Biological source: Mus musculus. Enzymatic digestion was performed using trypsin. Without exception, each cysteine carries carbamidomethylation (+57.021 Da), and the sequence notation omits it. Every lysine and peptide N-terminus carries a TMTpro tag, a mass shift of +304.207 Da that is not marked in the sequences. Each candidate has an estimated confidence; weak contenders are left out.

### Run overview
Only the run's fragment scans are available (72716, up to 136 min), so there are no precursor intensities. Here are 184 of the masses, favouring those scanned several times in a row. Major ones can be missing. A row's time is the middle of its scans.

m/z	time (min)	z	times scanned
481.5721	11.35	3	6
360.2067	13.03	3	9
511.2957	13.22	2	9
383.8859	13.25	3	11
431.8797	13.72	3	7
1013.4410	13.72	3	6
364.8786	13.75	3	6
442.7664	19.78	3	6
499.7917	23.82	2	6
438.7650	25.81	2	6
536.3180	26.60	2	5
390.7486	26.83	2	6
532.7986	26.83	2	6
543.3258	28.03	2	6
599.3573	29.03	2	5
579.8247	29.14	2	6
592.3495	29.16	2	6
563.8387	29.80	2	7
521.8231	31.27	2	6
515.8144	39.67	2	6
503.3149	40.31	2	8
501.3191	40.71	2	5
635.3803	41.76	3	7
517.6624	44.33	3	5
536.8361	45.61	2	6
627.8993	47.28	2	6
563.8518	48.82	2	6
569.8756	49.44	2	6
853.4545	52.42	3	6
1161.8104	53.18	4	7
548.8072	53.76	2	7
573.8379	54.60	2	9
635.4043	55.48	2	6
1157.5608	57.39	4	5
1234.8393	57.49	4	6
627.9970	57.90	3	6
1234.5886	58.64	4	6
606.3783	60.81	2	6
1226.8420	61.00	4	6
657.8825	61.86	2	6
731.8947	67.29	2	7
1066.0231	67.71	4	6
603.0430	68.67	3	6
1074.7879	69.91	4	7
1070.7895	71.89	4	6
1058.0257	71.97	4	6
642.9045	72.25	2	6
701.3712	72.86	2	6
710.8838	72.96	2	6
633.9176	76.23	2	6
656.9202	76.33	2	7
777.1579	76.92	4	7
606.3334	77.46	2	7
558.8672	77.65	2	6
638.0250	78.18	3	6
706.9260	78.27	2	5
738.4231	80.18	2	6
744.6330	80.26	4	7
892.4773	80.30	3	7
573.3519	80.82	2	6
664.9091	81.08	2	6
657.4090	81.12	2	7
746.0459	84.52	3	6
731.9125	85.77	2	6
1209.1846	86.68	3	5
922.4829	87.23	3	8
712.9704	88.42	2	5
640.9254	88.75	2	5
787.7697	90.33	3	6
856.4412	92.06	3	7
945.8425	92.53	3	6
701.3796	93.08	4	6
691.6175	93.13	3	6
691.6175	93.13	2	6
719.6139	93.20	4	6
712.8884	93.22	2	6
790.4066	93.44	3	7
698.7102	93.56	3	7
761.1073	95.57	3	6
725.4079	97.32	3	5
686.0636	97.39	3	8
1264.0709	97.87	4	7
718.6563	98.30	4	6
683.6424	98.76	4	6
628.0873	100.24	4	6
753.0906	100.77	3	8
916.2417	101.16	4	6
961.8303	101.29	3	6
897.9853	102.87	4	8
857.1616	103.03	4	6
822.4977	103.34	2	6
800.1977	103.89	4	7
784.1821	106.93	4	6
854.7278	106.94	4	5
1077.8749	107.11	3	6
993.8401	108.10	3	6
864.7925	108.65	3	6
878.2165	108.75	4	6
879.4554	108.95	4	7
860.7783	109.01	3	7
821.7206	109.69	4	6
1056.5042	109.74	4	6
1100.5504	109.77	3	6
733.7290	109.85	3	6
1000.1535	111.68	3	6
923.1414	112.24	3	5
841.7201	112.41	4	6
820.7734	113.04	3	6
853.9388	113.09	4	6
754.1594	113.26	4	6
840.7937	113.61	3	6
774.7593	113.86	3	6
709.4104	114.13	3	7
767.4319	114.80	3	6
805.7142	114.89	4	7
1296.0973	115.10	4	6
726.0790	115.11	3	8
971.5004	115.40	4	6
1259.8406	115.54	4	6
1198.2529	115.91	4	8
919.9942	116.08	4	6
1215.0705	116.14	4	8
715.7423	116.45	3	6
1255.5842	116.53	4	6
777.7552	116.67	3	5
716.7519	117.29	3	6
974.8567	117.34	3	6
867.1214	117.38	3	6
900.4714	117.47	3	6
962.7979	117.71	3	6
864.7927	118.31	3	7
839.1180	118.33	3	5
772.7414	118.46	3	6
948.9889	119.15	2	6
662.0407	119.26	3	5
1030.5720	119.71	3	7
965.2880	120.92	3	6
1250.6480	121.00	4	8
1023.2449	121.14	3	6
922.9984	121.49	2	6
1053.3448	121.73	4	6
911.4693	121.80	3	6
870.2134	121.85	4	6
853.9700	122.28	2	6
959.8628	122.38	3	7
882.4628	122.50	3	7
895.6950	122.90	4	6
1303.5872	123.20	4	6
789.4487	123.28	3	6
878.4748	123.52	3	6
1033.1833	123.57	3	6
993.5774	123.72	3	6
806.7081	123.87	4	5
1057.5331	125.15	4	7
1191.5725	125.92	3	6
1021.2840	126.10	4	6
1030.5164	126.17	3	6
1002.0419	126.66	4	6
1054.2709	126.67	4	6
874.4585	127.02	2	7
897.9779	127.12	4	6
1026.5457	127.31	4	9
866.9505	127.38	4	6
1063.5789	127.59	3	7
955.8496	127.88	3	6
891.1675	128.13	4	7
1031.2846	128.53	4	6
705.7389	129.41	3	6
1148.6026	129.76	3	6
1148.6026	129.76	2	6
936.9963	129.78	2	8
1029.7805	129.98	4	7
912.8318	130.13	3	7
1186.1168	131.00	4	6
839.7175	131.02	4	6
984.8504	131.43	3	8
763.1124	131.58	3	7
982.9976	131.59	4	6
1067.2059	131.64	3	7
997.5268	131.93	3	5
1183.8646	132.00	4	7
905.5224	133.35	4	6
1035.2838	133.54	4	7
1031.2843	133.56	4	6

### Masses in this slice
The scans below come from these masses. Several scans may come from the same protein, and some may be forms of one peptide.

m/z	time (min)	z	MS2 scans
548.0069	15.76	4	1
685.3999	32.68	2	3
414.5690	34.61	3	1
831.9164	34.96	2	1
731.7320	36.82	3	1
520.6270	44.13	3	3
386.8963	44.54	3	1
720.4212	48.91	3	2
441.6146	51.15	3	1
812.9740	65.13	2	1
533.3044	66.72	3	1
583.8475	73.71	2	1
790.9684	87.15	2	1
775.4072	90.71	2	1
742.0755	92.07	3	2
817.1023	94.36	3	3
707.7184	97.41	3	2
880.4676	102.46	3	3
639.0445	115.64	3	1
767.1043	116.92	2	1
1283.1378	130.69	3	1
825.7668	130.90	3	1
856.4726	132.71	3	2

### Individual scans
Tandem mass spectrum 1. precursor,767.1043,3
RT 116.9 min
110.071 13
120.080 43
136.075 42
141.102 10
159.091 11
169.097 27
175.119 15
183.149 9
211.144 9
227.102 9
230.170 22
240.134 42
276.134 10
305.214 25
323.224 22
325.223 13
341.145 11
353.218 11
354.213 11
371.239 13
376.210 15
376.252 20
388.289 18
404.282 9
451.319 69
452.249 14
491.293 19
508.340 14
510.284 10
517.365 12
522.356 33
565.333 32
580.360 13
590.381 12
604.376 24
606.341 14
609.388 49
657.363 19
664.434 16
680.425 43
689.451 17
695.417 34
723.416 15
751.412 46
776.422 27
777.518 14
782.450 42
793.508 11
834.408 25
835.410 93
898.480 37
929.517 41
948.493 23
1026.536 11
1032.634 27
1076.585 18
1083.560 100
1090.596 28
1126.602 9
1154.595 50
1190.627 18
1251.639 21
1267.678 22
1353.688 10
Proposed peptides:
  M[+15.9949]LWFQGAIPAAIASAK [90%]
Source protein: UBX domain-containing protein 4 (Ubxn4, Q8VCH8)
Marked peaks: 451.319 -> y1 | 522.356 -> y2 | 609.388 -> y3 | 680.425 -> y4 | 793.508 -> y5 | 1032.634 -> y8 | 452.249 -> b1 | 565.333 -> b2 | 751.412 -> b3 | 898.480 -> b4 | 1026.536 -> b5 | 1083.560 -> b6 | 1154.595 -> b7 | 1267.678 -> b8 | 1090.596 -> b7-CH4SO | 723.416 -> a3 | 1126.602 -> a7 | 240.134 -> PAA internal | 353.218 -> AIPA internal | 120.080 -> immonium F | 159.091 -> immonium W | 305.214 -> whole tag

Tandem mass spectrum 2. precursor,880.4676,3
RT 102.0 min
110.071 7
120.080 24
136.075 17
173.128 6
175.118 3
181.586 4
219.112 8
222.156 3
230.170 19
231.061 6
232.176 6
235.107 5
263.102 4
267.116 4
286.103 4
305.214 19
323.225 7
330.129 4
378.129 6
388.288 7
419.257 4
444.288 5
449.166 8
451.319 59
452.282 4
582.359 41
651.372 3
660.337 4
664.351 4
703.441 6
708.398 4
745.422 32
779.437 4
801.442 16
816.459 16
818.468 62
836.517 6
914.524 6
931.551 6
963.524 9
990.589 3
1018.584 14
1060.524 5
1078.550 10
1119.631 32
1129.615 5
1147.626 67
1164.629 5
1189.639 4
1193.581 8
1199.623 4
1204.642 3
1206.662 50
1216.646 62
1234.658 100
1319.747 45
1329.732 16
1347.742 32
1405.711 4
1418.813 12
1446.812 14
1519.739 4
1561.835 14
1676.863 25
Proposed peptides:
  RLEDLSESIVN[+0.9840]DFAYMK [99%]
Source protein: Transmembrane emp24 domain-containing protein 10 (Tmed10, Q9D1D4)
Marked peaks: 451.319 -> y1 | 582.359 -> y2 | 745.422 -> y3 | 816.459 -> y4 | 963.524 -> y5 | 1078.550 -> y6 | 1193.581 -> y7 | 703.441 -> b3 | 818.468 -> b4 | 931.551 -> b5 | 1018.584 -> b6 | 1147.626 -> b7 | 1234.658 -> b8 | 1347.742 -> b9 | 1446.812 -> b10 | 1561.835 -> b11 | 1676.863 -> b12 | 801.442 -> b4-NH3 | 914.524 -> b5-NH3 | 1129.615 -> b7-H2O | 1216.646 -> b8-H2O | 1329.732 -> b9-H2O | 990.589 -> a6 | 1119.631 -> a7 | 1206.662 -> a8 | 1319.747 -> a9 | 1418.813 -> a10 | 219.112 -> FA internal | 231.061 -> N[+0.9840]D internal | 235.107 -> AY internal | 263.102 -> DF internal | 330.129 -> VN[+0.9840]D internal | 378.129 -> N[+0.9840]DF internal | 449.166 -> N[+0.9840]DFA internal | 120.080 -> immonium F | 136.075 -> immonium Y | 305.214 -> whole tag

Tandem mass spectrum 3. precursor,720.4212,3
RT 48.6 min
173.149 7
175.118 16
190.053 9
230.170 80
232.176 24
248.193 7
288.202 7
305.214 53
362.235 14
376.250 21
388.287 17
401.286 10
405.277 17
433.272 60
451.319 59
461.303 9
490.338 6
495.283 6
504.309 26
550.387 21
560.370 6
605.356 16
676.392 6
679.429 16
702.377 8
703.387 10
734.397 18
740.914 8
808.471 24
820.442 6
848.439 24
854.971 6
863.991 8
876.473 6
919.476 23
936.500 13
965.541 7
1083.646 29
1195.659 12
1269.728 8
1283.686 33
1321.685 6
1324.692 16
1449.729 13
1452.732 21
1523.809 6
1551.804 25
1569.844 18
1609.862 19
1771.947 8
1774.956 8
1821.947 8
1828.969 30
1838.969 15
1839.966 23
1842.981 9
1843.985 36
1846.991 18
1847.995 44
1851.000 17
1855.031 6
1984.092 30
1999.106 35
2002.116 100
Proposed peptides:
  QATENAKEEVK [99%]
Source protein: Elongation factor 1-gamma (Eef1g, Q9D8N0)
Marked peaks: 451.319 -> y1 | 550.387 -> y2 | 679.429 -> y3 | 808.471 -> y4 | 863.991 -> y10++ | 433.272 -> b1 | 504.309 -> b2 | 605.356 -> b3 | 734.397 -> b4 | 848.439 -> b5 | 919.476 -> b6 | 676.392 -> b7++ | 740.914 -> b8++ | 1609.862 -> b9 | 854.971 -> b10++ | 405.277 -> a1 | 820.442 -> a5 | 305.214 -> whole tag

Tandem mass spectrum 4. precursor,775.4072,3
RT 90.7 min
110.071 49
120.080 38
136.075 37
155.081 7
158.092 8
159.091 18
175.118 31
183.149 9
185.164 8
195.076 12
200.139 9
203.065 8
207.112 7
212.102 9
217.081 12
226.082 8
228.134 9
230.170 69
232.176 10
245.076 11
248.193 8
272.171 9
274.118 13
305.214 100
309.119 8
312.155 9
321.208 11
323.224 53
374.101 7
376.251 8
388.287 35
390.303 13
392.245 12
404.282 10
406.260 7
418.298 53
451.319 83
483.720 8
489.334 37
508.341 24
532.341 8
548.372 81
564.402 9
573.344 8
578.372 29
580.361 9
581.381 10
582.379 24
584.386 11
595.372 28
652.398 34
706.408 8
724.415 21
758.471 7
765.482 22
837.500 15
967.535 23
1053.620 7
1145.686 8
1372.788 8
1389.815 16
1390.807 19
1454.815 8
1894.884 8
Proposed peptides:
  LAYLSDEM[+15.9949]NEIESGK at M+1 [99%]
Source protein: Exosome complex exonuclease RRP44 (Dis3, Q9CSH3)
Marked peaks: 451.319 -> y1 | 508.341 -> y2 | 595.372 -> y3 | 724.415 -> y4 | 837.500 -> y5 | 418.298 -> b1 | 489.334 -> b2 | 652.398 -> b3 | 765.482 -> b4 | 967.535 -> b6 | 706.408 -> y4-H2O | 390.303 -> a1 | 136.075 -> immonium Y | 305.214 -> whole tag

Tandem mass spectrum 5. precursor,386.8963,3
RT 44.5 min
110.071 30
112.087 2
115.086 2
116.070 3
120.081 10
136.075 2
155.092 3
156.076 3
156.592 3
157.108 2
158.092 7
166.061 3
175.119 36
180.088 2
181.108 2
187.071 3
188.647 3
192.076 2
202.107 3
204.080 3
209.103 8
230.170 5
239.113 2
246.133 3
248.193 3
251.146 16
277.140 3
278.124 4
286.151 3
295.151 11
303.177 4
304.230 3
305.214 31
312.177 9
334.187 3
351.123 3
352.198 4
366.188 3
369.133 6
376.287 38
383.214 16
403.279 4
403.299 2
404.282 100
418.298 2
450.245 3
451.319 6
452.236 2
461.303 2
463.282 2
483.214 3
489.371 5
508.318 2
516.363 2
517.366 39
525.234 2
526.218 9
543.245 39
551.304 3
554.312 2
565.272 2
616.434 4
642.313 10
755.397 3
Proposed peptides:
  VLVCAHR [99%]
Source protein: Integrin alpha-3 (Itga3, Q62470)
Marked peaks: 175.119 -> y1 | 312.177 -> y2 | 156.592 -> y2++ | 383.214 -> y3 | 543.245 -> y4 | 642.313 -> y5 | 755.397 -> y6 | 404.282 -> b1 | 517.366 -> b2 | 616.434 -> b3 | 157.108 -> y1-H2O | 158.092 -> y1-NH3 | 295.151 -> y2-NH3 | 366.188 -> y3-NH3 | 525.234 -> y4-H2O | 526.218 -> y4-NH3 | 376.287 -> a1 | 489.371 -> a2 | 181.108 -> AH-CO internal | 209.103 -> AH internal | 369.133 -> CAH internal | 110.071 -> immonium H | 112.087 -> immonium R-NH3 | 305.214 -> whole tag

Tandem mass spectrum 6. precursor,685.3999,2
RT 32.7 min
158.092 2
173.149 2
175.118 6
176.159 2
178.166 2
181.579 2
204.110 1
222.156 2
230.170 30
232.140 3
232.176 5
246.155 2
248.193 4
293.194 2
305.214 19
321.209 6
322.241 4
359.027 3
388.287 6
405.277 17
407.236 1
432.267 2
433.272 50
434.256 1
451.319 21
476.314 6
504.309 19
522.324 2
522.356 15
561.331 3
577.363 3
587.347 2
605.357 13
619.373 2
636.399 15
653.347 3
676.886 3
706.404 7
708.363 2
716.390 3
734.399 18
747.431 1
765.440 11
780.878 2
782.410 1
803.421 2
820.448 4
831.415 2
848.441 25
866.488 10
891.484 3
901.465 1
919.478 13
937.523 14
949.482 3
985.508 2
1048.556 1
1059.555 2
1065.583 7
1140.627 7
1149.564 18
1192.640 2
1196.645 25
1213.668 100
Relative to scan 3, the neutral mass is about 789.46 Da lighter. Recurring here: that scan's b1, b2, b3, b4, b5, b6 and y1.
Proposed peptides:
  QATENAK [99%]
Source protein: Elongation factor 1-gamma (Eef1g, Q9D8N0)
Marked peaks: 451.319 -> y1 | 522.356 -> y2 | 636.399 -> y3 | 765.440 -> y4 | 866.488 -> y5 | 937.523 -> y6 | 433.272 -> b1 | 504.309 -> b2 | 605.357 -> b3 | 734.399 -> b4 | 848.441 -> b5 | 919.478 -> b6 | 619.373 -> y3-NH3 | 747.431 -> y4-H2O | 587.347 -> b3-H2O | 716.390 -> b4-H2O | 831.415 -> b5-NH3 | 901.465 -> b6-H2O | 405.277 -> a1 | 476.314 -> a2 | 577.363 -> a3 | 706.404 -> a4 | 820.448 -> a5 | 891.484 -> a6 | 676.886 -> precursor-NH3++ | 305.214 -> whole tag

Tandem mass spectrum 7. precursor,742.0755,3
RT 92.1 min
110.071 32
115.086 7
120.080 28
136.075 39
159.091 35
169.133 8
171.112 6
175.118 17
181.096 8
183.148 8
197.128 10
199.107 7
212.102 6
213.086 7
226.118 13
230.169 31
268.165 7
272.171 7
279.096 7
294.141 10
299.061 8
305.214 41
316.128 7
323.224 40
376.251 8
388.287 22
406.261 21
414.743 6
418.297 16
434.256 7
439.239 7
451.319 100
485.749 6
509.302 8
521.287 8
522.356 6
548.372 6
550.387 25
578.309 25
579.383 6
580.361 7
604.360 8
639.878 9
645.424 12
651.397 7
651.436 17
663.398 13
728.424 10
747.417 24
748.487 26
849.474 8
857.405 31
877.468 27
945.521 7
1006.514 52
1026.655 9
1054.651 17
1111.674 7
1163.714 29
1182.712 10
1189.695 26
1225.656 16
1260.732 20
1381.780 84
Proposed peptides:
  SEGLWEIENNPTVK [99%]
Source protein: Hepatoma-derived growth factor (Hdgf, P51859)
Marked peaks: 451.319 -> y1 | 550.387 -> y2 | 651.436 -> y3 | 748.487 -> y4 | 521.287 -> b2 | 578.309 -> b3 | 877.468 -> b5 | 1006.514 -> b6 | 849.474 -> a5 | 159.091 -> immonium W | 305.214 -> whole tag

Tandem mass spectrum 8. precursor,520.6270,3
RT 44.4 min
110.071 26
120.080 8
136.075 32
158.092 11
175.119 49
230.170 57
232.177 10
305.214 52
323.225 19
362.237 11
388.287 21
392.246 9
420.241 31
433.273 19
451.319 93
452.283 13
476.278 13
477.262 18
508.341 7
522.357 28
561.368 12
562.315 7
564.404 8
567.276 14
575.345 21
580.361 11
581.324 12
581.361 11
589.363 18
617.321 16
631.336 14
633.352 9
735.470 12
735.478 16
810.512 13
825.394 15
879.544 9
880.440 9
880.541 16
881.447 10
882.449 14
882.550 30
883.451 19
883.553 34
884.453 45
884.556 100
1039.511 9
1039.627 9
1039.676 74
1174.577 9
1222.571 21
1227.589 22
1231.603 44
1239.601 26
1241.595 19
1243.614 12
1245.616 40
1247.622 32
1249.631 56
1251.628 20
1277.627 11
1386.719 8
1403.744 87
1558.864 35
Proposed peptides:
  FEEDKQR [90%]
Source protein: Ribosomal RNA-processing protein 7 homolog A (Rrp7a, Q9D1C9)
Marked peaks: 175.119 -> y1 | 735.478 -> y3 | 452.283 -> b1 | 581.324 -> b2 | 825.394 -> b4 | 158.092 -> y1-NH3 | 120.080 -> immonium F | 305.214 -> whole tag

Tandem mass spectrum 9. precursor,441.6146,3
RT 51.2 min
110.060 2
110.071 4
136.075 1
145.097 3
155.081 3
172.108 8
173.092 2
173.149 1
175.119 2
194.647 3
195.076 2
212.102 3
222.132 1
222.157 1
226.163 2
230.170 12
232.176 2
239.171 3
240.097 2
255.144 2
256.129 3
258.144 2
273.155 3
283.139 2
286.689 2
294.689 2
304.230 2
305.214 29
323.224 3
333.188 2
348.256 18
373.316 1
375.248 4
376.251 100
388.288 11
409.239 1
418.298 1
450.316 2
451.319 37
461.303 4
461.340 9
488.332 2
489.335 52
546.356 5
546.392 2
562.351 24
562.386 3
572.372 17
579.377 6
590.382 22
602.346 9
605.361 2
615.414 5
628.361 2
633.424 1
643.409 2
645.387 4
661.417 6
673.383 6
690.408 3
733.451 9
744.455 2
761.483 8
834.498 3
Proposed peptides:
  ALTAPGGK [90%]
Source protein: Exosome complex exonuclease RRP44 (Dis3, Q9CSH3)
Marked peaks: 451.319 -> y1 | 226.163 -> y1++ | 733.451 -> y5 | 834.498 -> y6 | 376.251 -> b1 | 489.335 -> b2 | 590.382 -> b3 | 661.417 -> b4 | 645.387 -> y4-NH3 | 409.239 -> y6-NH3++ | 572.372 -> b3-H2O | 643.409 -> b4-H2O | 348.256 -> a1 | 461.340 -> a2 | 562.386 -> a3 | 633.424 -> a4 | 145.097 -> TA-CO internal | 155.081 -> PG internal | 173.092 -> TA internal | 212.102 -> PGG internal | 283.139 -> APGG internal | 305.214 -> whole tag

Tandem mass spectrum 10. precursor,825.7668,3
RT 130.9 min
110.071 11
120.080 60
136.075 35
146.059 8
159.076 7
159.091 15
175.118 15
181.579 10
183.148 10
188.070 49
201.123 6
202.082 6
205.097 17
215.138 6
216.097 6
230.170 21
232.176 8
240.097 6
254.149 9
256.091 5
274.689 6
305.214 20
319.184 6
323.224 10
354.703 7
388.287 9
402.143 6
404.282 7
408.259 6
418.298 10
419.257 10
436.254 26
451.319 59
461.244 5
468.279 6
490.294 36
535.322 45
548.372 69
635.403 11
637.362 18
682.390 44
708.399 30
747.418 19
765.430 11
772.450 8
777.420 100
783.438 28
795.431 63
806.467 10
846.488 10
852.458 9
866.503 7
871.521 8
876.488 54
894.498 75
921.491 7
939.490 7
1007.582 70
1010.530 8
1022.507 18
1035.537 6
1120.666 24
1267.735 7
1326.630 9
Proposed peptides:
  NAFASVILFGTNNSSSISGVW [99%]
Source protein: Elongation factor 1-gamma (Eef1g, Q9D8N0)
Marked peaks: 205.097 -> y1 | 419.257 -> b1 | 490.294 -> b2 | 637.362 -> b3 | 708.399 -> b4 | 795.431 -> b5 | 894.498 -> b6 | 1007.582 -> b7 | 1120.666 -> b8 | 1267.735 -> b9 | 777.420 -> b5-H2O | 876.488 -> b6-H2O | 866.503 -> a6 | 159.076 -> AS internal | 201.123 -> SI internal | 202.082 -> NS internal | 216.097 -> TN internal | 120.080 -> immonium F | 159.091 -> immonium W | 305.214 -> whole tag

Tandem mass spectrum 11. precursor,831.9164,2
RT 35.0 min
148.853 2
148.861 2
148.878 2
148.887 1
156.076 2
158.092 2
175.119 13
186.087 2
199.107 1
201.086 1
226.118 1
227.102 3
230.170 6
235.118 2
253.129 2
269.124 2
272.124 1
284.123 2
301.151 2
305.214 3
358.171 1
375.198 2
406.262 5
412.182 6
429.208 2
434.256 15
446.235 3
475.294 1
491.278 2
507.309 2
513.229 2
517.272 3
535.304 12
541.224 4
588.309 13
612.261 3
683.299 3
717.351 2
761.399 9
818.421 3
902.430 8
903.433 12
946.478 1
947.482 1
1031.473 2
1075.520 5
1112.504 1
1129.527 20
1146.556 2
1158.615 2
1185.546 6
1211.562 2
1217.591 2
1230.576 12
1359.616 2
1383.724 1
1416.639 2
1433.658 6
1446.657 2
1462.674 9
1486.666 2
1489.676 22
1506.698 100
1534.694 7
Proposed peptides:
  ETPEGQEAAAAER [99%]
Source protein: Probable RNA polymerase II nuclear localization protein SLC7A6OS (Slc7a6os, Q7TPE5)
Marked peaks: 175.119 -> y1 | 375.198 -> y3 | 446.235 -> y4 | 517.272 -> y5 | 588.309 -> y6 | 717.351 -> y7 | 902.430 -> y9 | 1031.473 -> y10 | 434.256 -> b1 | 535.304 -> b2 | 761.399 -> b4 | 818.421 -> b5 | 946.478 -> b6 | 1075.520 -> b7 | 1146.556 -> b8 | 1217.591 -> b9 | 158.092 -> y1-NH3 | 358.171 -> y3-NH3 | 429.208 -> y4-NH3 | 1211.562 -> y12-H2O | 1129.527 -> b8-NH3 | 406.262 -> a1 | 507.309 -> a2 | 272.124 -> EAA internal | 284.123 -> PEG internal | 412.182 -> PEGQ internal | 541.224 -> PEGQE internal | 612.261 -> PEGQEA internal | 305.214 -> whole tag | 947.482 -> b6 M+1

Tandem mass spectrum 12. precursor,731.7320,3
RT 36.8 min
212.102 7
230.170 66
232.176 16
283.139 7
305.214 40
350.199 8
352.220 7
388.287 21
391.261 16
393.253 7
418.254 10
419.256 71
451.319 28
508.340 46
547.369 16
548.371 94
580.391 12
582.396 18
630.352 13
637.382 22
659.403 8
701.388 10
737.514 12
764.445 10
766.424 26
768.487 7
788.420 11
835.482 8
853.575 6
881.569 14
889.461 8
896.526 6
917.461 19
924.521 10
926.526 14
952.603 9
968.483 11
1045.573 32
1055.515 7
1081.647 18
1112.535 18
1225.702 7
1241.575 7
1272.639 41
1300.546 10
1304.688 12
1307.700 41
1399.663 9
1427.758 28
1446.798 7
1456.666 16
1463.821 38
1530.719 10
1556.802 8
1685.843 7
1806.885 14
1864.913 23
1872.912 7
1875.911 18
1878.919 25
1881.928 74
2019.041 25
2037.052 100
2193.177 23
Proposed peptides:
  KGSAEGSSDEEGK [99%]
Source protein: Hepatoma-derived growth factor (Hdgf, P51859)
Marked peaks: 451.319 -> y1 | 508.340 -> y2 | 637.382 -> y3 | 766.424 -> y4 | 968.483 -> y6 | 1055.515 -> y7 | 1112.535 -> y8 | 1241.575 -> y9 | 1456.666 -> y12 | 737.514 -> b1 | 881.569 -> b3 | 952.603 -> b4 | 1081.647 -> b5 | 1225.702 -> b7 | 1427.758 -> b9 | 1556.802 -> b10 | 1685.843 -> b11 | 853.575 -> a3 | 2193.177 -> precursor | 305.214 -> whole tag

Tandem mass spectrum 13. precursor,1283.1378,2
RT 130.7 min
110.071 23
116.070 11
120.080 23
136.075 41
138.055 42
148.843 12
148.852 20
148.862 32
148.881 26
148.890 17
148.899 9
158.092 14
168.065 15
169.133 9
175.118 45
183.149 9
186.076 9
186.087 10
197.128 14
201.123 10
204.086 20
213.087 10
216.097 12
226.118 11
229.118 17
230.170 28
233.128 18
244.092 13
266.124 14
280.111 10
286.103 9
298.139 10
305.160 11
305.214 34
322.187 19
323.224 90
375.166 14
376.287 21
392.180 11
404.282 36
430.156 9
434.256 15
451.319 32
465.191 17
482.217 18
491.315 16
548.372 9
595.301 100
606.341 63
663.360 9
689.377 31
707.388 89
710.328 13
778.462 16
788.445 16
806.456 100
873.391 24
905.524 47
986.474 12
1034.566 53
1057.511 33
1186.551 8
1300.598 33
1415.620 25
Proposed peptides: none found

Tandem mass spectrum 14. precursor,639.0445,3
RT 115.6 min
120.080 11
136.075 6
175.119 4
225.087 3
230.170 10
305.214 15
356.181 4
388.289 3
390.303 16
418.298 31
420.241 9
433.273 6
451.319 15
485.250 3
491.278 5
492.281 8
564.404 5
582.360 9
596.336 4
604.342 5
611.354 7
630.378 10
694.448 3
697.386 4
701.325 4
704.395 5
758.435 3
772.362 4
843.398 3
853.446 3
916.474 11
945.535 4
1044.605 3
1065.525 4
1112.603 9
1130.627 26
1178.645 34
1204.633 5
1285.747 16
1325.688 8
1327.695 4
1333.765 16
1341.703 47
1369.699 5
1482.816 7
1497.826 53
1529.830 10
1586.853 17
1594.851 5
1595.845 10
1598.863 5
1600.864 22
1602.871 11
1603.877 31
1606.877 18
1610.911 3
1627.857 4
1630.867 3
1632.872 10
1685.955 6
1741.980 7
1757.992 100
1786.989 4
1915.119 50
Proposed peptides:
  IPDQLVILDMK with a sodium ion in place of a proton (+21.982 Da) (unlocalised) [90%]
Source protein: Transmembrane emp24 domain-containing protein 10 (Tmed10, Q9D1D4)
Marked peaks: 451.319 -> y1 | 582.360 -> y2 | 945.535 -> y5 | 1044.605 -> y6 | 1285.747 -> y8 | 1497.826 -> y10 | 418.298 -> b1 | 630.378 -> b3 | 758.435 -> b4 | 1333.765 -> b9 | 390.303 -> a1 | 1915.119 -> precursor | 305.214 -> whole tag

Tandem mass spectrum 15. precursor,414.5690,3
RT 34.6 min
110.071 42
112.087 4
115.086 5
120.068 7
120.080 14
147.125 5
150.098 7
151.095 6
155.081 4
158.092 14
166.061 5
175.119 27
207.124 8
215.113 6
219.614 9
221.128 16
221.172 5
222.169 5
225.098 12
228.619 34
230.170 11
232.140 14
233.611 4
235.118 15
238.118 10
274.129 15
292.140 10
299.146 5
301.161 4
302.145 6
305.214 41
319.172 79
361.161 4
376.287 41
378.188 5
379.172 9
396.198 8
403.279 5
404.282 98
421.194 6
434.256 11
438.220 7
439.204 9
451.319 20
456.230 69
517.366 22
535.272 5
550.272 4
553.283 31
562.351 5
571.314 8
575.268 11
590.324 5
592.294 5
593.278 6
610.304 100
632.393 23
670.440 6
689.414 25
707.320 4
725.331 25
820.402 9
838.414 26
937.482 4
Proposed peptides:
  VIDGPHSGR [99%]
Source protein: Transcription elongation factor SPT5 (Supt5h, O55201)
Marked peaks: 175.119 -> y1 | 232.140 -> y2 | 319.172 -> y3 | 456.230 -> y4 | 228.619 -> y4++ | 553.283 -> y5 | 610.304 -> y6 | 725.331 -> y7 | 838.414 -> y8 | 404.282 -> b1 | 517.366 -> b2 | 632.393 -> b3 | 689.414 -> b4 | 158.092 -> y1-NH3 | 215.113 -> y2-NH3 | 301.161 -> y3-H2O | 302.145 -> y3-NH3 | 438.220 -> y4-H2O | 439.204 -> y4-NH3 | 219.614 -> y4-H2O++ | 535.272 -> y5-H2O | 592.294 -> y6-H2O | 593.278 -> y6-NH3 | 707.320 -> y7-H2O | 820.402 -> y8-H2O | 376.287 -> a1 | 155.081 -> GP internal | 207.124 -> PH-CO internal | 225.098 -> HS internal | 235.118 -> PH internal | 292.140 -> GPH internal | 379.172 -> GPHS internal | 110.071 -> immonium H | 112.087 -> immonium R-NH3 | 305.214 -> whole tag

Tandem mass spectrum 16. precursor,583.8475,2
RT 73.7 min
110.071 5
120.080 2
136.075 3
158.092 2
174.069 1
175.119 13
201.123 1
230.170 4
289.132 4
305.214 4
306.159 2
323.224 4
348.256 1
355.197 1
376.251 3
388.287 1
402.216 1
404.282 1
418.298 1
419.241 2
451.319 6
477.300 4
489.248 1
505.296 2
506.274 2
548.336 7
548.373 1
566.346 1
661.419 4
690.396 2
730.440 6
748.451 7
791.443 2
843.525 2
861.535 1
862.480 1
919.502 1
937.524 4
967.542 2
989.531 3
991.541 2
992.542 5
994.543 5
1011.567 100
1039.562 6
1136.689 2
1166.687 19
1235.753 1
Proposed peptides:
  ATAISLMR [99%]
Source protein: Transcription elongation factor SPT5 (Supt5h, O55201)
Marked peaks: 175.119 -> y1 | 306.159 -> y2 | 419.241 -> y3 | 506.274 -> y4 | 690.396 -> y6 | 791.443 -> y7 | 376.251 -> b1 | 477.300 -> b2 | 548.336 -> b3 | 661.419 -> b4 | 748.451 -> b5 | 861.535 -> b6 | 158.092 -> y1-NH3 | 289.132 -> y2-NH3 | 402.216 -> y3-NH3 | 489.248 -> y4-NH3 | 730.440 -> b5-H2O | 843.525 -> b6-H2O | 348.256 -> a1 | 1166.687 -> precursor | 305.214 -> whole tag

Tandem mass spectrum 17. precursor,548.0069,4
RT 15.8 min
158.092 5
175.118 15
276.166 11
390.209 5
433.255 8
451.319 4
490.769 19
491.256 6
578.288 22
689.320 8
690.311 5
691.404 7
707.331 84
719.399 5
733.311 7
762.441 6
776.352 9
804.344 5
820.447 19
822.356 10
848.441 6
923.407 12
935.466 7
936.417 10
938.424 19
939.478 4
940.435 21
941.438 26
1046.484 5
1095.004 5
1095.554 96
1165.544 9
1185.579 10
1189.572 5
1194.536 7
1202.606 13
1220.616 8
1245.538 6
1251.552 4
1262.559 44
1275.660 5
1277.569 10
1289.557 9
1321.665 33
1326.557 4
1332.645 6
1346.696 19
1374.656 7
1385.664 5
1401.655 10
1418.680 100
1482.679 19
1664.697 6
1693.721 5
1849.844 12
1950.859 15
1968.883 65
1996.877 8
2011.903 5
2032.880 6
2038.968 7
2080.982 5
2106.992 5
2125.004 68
Proposed peptides:
  REEEM[+15.9949]RDTN[+0.9840]ESTNTR [99%]
Source protein: Transmembrane emp24 domain-containing protein 10 (Tmed10, Q9D1D4)
Marked peaks: 175.118 -> y1 | 276.166 -> y2 | 390.209 -> y3 | 491.256 -> y4 | 578.288 -> y5 | 707.331 -> y6 | 822.356 -> y7 | 923.407 -> y8 | 1194.536 -> y10 | 719.399 -> b3 | 848.441 -> b4 | 1482.679 -> b9 | 158.092 -> y1-NH3 | 689.320 -> y6-H2O | 804.344 -> y7-H2O | 1277.569 -> y11-CH4SO | 1664.697 -> y14-CH4SO | 1202.606 -> b7-CH4SO | 1418.680 -> b9-CH4SO | 1849.844 -> b13-CH4SO | 1996.877 -> b14-H2O | 691.404 -> a3 | 820.447 -> a4 | 1095.004 -> precursor++

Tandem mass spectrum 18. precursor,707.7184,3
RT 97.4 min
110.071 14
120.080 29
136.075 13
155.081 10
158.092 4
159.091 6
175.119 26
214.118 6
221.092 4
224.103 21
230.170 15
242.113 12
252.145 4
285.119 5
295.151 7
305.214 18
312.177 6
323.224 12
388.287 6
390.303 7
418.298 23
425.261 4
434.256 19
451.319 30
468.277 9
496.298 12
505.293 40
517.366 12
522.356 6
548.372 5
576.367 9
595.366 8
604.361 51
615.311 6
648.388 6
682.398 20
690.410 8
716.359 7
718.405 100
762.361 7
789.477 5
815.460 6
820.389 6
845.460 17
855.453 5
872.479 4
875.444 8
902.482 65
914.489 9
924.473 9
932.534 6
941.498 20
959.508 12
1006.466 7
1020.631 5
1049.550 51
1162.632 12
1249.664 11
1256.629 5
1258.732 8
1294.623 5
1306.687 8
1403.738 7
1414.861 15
Proposed peptides:
  EAVNPGSLFGYSVALHR [99%]
Source protein: Integrin alpha-3 (Itga3, Q62470)
Marked peaks: 175.119 -> y1 | 312.177 -> y2 | 425.261 -> y3 | 496.298 -> y4 | 595.366 -> y5 | 682.398 -> y6 | 845.460 -> y7 | 902.482 -> y8 | 1049.550 -> y9 | 1162.632 -> y10 | 1249.664 -> y11 | 1306.687 -> y12 | 1403.738 -> y13 | 434.256 -> b1 | 505.293 -> b2 | 604.361 -> b3 | 718.405 -> b4 | 815.460 -> b5 | 872.479 -> b6 | 959.508 -> b7 | 158.092 -> y1-NH3 | 295.151 -> y2-NH3 | 855.453 -> b6-NH3 | 941.498 -> b7-H2O | 576.367 -> a3 | 690.410 -> a4 | 155.081 -> PG internal | 214.118 -> VN internal | 221.092 -> GY internal | 224.103 -> PGS-H2O internal | 242.113 -> PGS internal | 110.071 -> immonium H | 120.080 -> immonium F | 136.075 -> immonium Y | 305.214 -> whole tag
Probably co-isolated: YM[+15.9949]TISGFQIEETIDR (3+, m/z 708.36): 615.311 -> b2 | 716.359 -> b3 | 762.361 -> y6 | 875.444 -> y7 | 1294.623 -> y11

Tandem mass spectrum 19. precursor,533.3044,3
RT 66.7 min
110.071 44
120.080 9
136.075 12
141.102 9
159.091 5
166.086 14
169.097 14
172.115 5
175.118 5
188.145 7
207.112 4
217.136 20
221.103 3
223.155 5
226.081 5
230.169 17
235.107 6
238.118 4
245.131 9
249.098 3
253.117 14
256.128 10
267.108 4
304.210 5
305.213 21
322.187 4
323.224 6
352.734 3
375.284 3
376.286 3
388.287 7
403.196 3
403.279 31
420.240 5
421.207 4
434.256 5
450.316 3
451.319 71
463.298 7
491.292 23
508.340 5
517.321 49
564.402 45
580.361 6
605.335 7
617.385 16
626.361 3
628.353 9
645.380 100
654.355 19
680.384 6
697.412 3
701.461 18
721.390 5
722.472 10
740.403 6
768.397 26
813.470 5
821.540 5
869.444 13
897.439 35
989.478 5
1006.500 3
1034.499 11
Proposed peptides:
  WYNEHLK [99%]
Source protein: Exosome complex exonuclease RRP44 (Dis3, Q9CSH3)
Marked peaks: 451.319 -> y1 | 564.402 -> y2 | 701.461 -> y3 | 491.292 -> b1 | 654.355 -> b2 | 768.397 -> b3 | 897.439 -> b4 | 1034.499 -> b5 | 813.470 -> y4-NH3 | 463.298 -> a1 | 626.361 -> a2 | 740.403 -> a3 | 869.444 -> a4 | 1006.500 -> a5 | 110.071 -> immonium H | 136.075 -> immonium Y | 159.091 -> immonium W | 305.213 -> whole tag

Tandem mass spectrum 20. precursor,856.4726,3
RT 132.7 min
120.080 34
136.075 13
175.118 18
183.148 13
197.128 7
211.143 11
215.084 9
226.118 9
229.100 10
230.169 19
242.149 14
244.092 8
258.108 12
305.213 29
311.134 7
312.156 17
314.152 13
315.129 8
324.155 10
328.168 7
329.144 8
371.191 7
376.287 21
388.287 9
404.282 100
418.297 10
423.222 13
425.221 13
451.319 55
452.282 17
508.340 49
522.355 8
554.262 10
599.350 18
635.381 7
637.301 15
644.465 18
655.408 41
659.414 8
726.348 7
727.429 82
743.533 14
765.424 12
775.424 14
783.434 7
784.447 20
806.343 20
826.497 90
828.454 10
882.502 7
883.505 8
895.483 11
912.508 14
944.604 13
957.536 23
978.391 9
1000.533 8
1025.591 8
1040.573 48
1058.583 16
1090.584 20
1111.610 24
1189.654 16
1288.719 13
Proposed peptides:
  VPPEVMTAVDQALQEFGK [99%]
Source protein: Peroxisomal 2,4-dienoyl-CoA reductase [(3E)-enoyl-CoA-producing] (Decr2, Q9WV68)
Marked peaks: 451.319 -> y1 | 508.340 -> y2 | 655.408 -> y3 | 784.447 -> y4 | 912.508 -> y5 | 1025.591 -> y6 | 404.282 -> b1 | 727.429 -> b4 | 826.497 -> b5 | 957.536 -> b6 | 1058.583 -> b7 | 895.483 -> y5-NH3 | 1040.573 -> b7-H2O | 1111.610 -> b8-H2O | 376.287 -> a1 | 242.149 -> LQ internal | 244.092 -> DQ internal | 258.108 -> QE internal | 315.129 -> DQA internal | 324.155 -> PPE internal | 371.191 -> LQE internal | 423.222 -> PPEV internal | 554.262 -> PPEVM internal | 120.080 -> immonium F | 305.213 -> whole tag

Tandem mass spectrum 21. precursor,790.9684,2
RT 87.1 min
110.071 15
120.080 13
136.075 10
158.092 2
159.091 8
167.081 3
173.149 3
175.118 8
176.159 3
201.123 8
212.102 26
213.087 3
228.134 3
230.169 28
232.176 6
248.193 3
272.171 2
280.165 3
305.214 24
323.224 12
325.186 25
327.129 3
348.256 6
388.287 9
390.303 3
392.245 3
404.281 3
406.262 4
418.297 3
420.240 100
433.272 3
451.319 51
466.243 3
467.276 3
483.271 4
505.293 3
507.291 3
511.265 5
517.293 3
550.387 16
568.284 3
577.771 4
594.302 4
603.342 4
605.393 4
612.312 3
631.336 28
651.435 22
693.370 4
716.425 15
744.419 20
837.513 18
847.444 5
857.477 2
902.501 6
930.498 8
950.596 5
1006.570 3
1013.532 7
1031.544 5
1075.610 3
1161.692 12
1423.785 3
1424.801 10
Proposed peptides:
  DPNLWTVK [99%]
Source protein: Transcription elongation factor SPT5 (Supt5h, O55201)
Marked peaks: 451.319 -> y1 | 550.387 -> y2 | 651.435 -> y3 | 837.513 -> y4 | 950.596 -> y5 | 1161.692 -> y7 | 420.240 -> b1 | 517.293 -> b2 | 631.336 -> b3 | 744.419 -> b4 | 930.498 -> b5 | 1031.544 -> b6 | 1013.532 -> b6-H2O | 392.245 -> a1 | 603.342 -> a3 | 716.425 -> a4 | 902.501 -> a5 | 201.123 -> TV internal | 212.102 -> PN internal | 228.134 -> NL internal | 325.186 -> PNL internal | 511.265 -> PNLW internal | 612.312 -> PNLWT internal | 159.091 -> immonium W | 305.214 -> whole tag

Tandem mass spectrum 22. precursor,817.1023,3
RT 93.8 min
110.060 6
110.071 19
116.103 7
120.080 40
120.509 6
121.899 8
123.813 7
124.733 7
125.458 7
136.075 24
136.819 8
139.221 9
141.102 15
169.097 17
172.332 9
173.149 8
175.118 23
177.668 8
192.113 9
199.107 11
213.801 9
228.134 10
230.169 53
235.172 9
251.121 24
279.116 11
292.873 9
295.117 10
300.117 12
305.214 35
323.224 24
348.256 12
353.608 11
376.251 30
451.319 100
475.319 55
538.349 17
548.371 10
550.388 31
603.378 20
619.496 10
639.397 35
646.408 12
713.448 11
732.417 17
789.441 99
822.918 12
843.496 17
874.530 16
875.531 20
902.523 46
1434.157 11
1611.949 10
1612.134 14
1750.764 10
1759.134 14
Proposed peptides:
  AVQEGIPAFTCEEYVK [99%]
Source protein: Exosome complex exonuclease RRP44 (Dis3, Q9CSH3)
Marked peaks: 451.319 -> y1 | 550.388 -> y2 | 713.448 -> y3 | 376.251 -> b1 | 475.319 -> b2 | 603.378 -> b3 | 732.417 -> b4 | 789.441 -> b5 | 902.523 -> b6 | 348.256 -> a1 | 874.530 -> a6 | 141.102 -> PA-CO internal | 169.097 -> PA internal | 228.134 -> VQ internal | 120.080 -> immonium F | 136.075 -> immonium Y | 305.214 -> whole tag

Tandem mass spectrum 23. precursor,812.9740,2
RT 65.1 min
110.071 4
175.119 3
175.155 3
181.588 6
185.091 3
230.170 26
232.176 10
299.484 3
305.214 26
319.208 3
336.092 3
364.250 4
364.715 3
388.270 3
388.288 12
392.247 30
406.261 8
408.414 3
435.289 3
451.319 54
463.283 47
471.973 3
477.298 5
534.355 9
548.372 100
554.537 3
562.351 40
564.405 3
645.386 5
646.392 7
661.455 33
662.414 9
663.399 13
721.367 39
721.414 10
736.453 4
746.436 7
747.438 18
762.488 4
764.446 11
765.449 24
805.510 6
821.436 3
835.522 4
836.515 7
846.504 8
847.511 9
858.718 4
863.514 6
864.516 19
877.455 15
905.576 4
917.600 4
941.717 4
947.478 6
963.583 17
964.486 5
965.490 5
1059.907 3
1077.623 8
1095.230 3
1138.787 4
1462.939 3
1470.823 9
Proposed peptides:
  TAEDVGSPLK [99%]
Source protein: Integrin alpha-3 (Itga3, Q62470)
Marked peaks: 451.319 -> y1 | 564.405 -> y2 | 661.455 -> y3 | 805.510 -> y5 | 406.261 -> b1 | 477.298 -> b2 | 721.367 -> b4 | 877.455 -> b6 | 964.486 -> b7 | 305.214 -> whole tag | 965.490 -> b7 M+1
Probably co-isolated: SAVTTVVNPK (2+, m/z 812.50): 463.283 -> b2 | 548.372 -> y2 | 562.351 -> b3 | 662.414 -> y3 | 663.399 -> b4 | 764.446 -> b5 | 863.514 -> b6

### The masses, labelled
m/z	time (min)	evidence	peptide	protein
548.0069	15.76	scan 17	REEEM[+15.9949]RDTN[+0.9840]ESTNTR	Tmed10
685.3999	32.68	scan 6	QATENAK	Eef1g
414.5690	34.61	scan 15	VIDGPHSGR	Supt5h
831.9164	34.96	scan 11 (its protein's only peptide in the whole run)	ETPEGQEAAAAER	Slc7a6os (rests on one peptide)
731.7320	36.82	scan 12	KGSAEGSSDEEGK	Hdgf
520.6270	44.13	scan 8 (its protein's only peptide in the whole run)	FEEDKQR	Rrp7a (rests on one peptide)
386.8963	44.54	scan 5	VLVCAHR	Itga3
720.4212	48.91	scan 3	QATENAKEEVK	Eef1g
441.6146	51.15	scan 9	ALTAPGGK	Dis3
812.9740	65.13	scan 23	TAEDVGSPLK	Itga3
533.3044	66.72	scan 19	WYNEHLK	Dis3
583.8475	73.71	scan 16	ATAISLMR	Supt5h
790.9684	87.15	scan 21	DPNLWTVK	Supt5h
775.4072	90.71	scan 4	LAYLSDEM[+15.9949]NEIESGK at M+1	Dis3
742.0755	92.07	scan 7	SEGLWEIENNPTVK	Hdgf
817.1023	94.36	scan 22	AVQEGIPAFTCEEYVK	Dis3
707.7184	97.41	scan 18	EAVNPGSLFGYSVALHR	Itga3
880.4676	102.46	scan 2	RLEDLSESIVN[+0.9840]DFAYMK	Tmed10
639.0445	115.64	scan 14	IPDQLVILDMK and a sodium ion in place of a proton (+21.982 Da), position not fixed by the fragments	Tmed10
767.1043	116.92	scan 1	M[+15.9949]LWFQGAIPAAIASAK	Ubxn4
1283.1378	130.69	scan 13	unassigned	-
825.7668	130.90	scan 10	NAFASVILFGTNNSSSISGVW	Eef1g
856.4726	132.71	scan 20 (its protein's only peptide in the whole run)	VPPEVMTAVDQALQEFGK	Decr2 (rests on one peptide)

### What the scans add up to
- Scans 2, 14 and 17: 3 peptides of Transmembrane emp24 domain-containing protein 10 (Tmed10, Q9D1D4). These scans cover residues 117-127, 153-169 and 171-185 of its 219 residues.
- Scans 3, 6 and 10: 3 peptides of Elongation factor 1-gamma (Eef1g, Q9D8N0). These scans cover residues 126-136 and 355-375 of its 437 residues.
- Scans 4, 9, 19 and 22: 4 peptides of Exosome complex exonuclease RRP44 (Dis3, Q9CSH3). These scans cover residues 155-161, 184-199, 211-225 and 945-952 of its 958 residues.
- Scans 5, 18 and 23: 3 peptides of Integrin alpha-3 (Itga3, Q62470). These scans cover residues 44-60, 137-143 and 789-798 of its 1053 residues.
- Scans 7 and 12: 2 peptides of Hepatoma-derived growth factor (Hdgf, P51859). These scans cover residues 83-96 and 126-138 of its 237 residues.
- Scans 15, 16 and 21: 3 peptides of Transcription elongation factor SPT5 (Supt5h, O55201). These scans cover residues 174-181, 189-196 and 600-608 of its 1082 residues.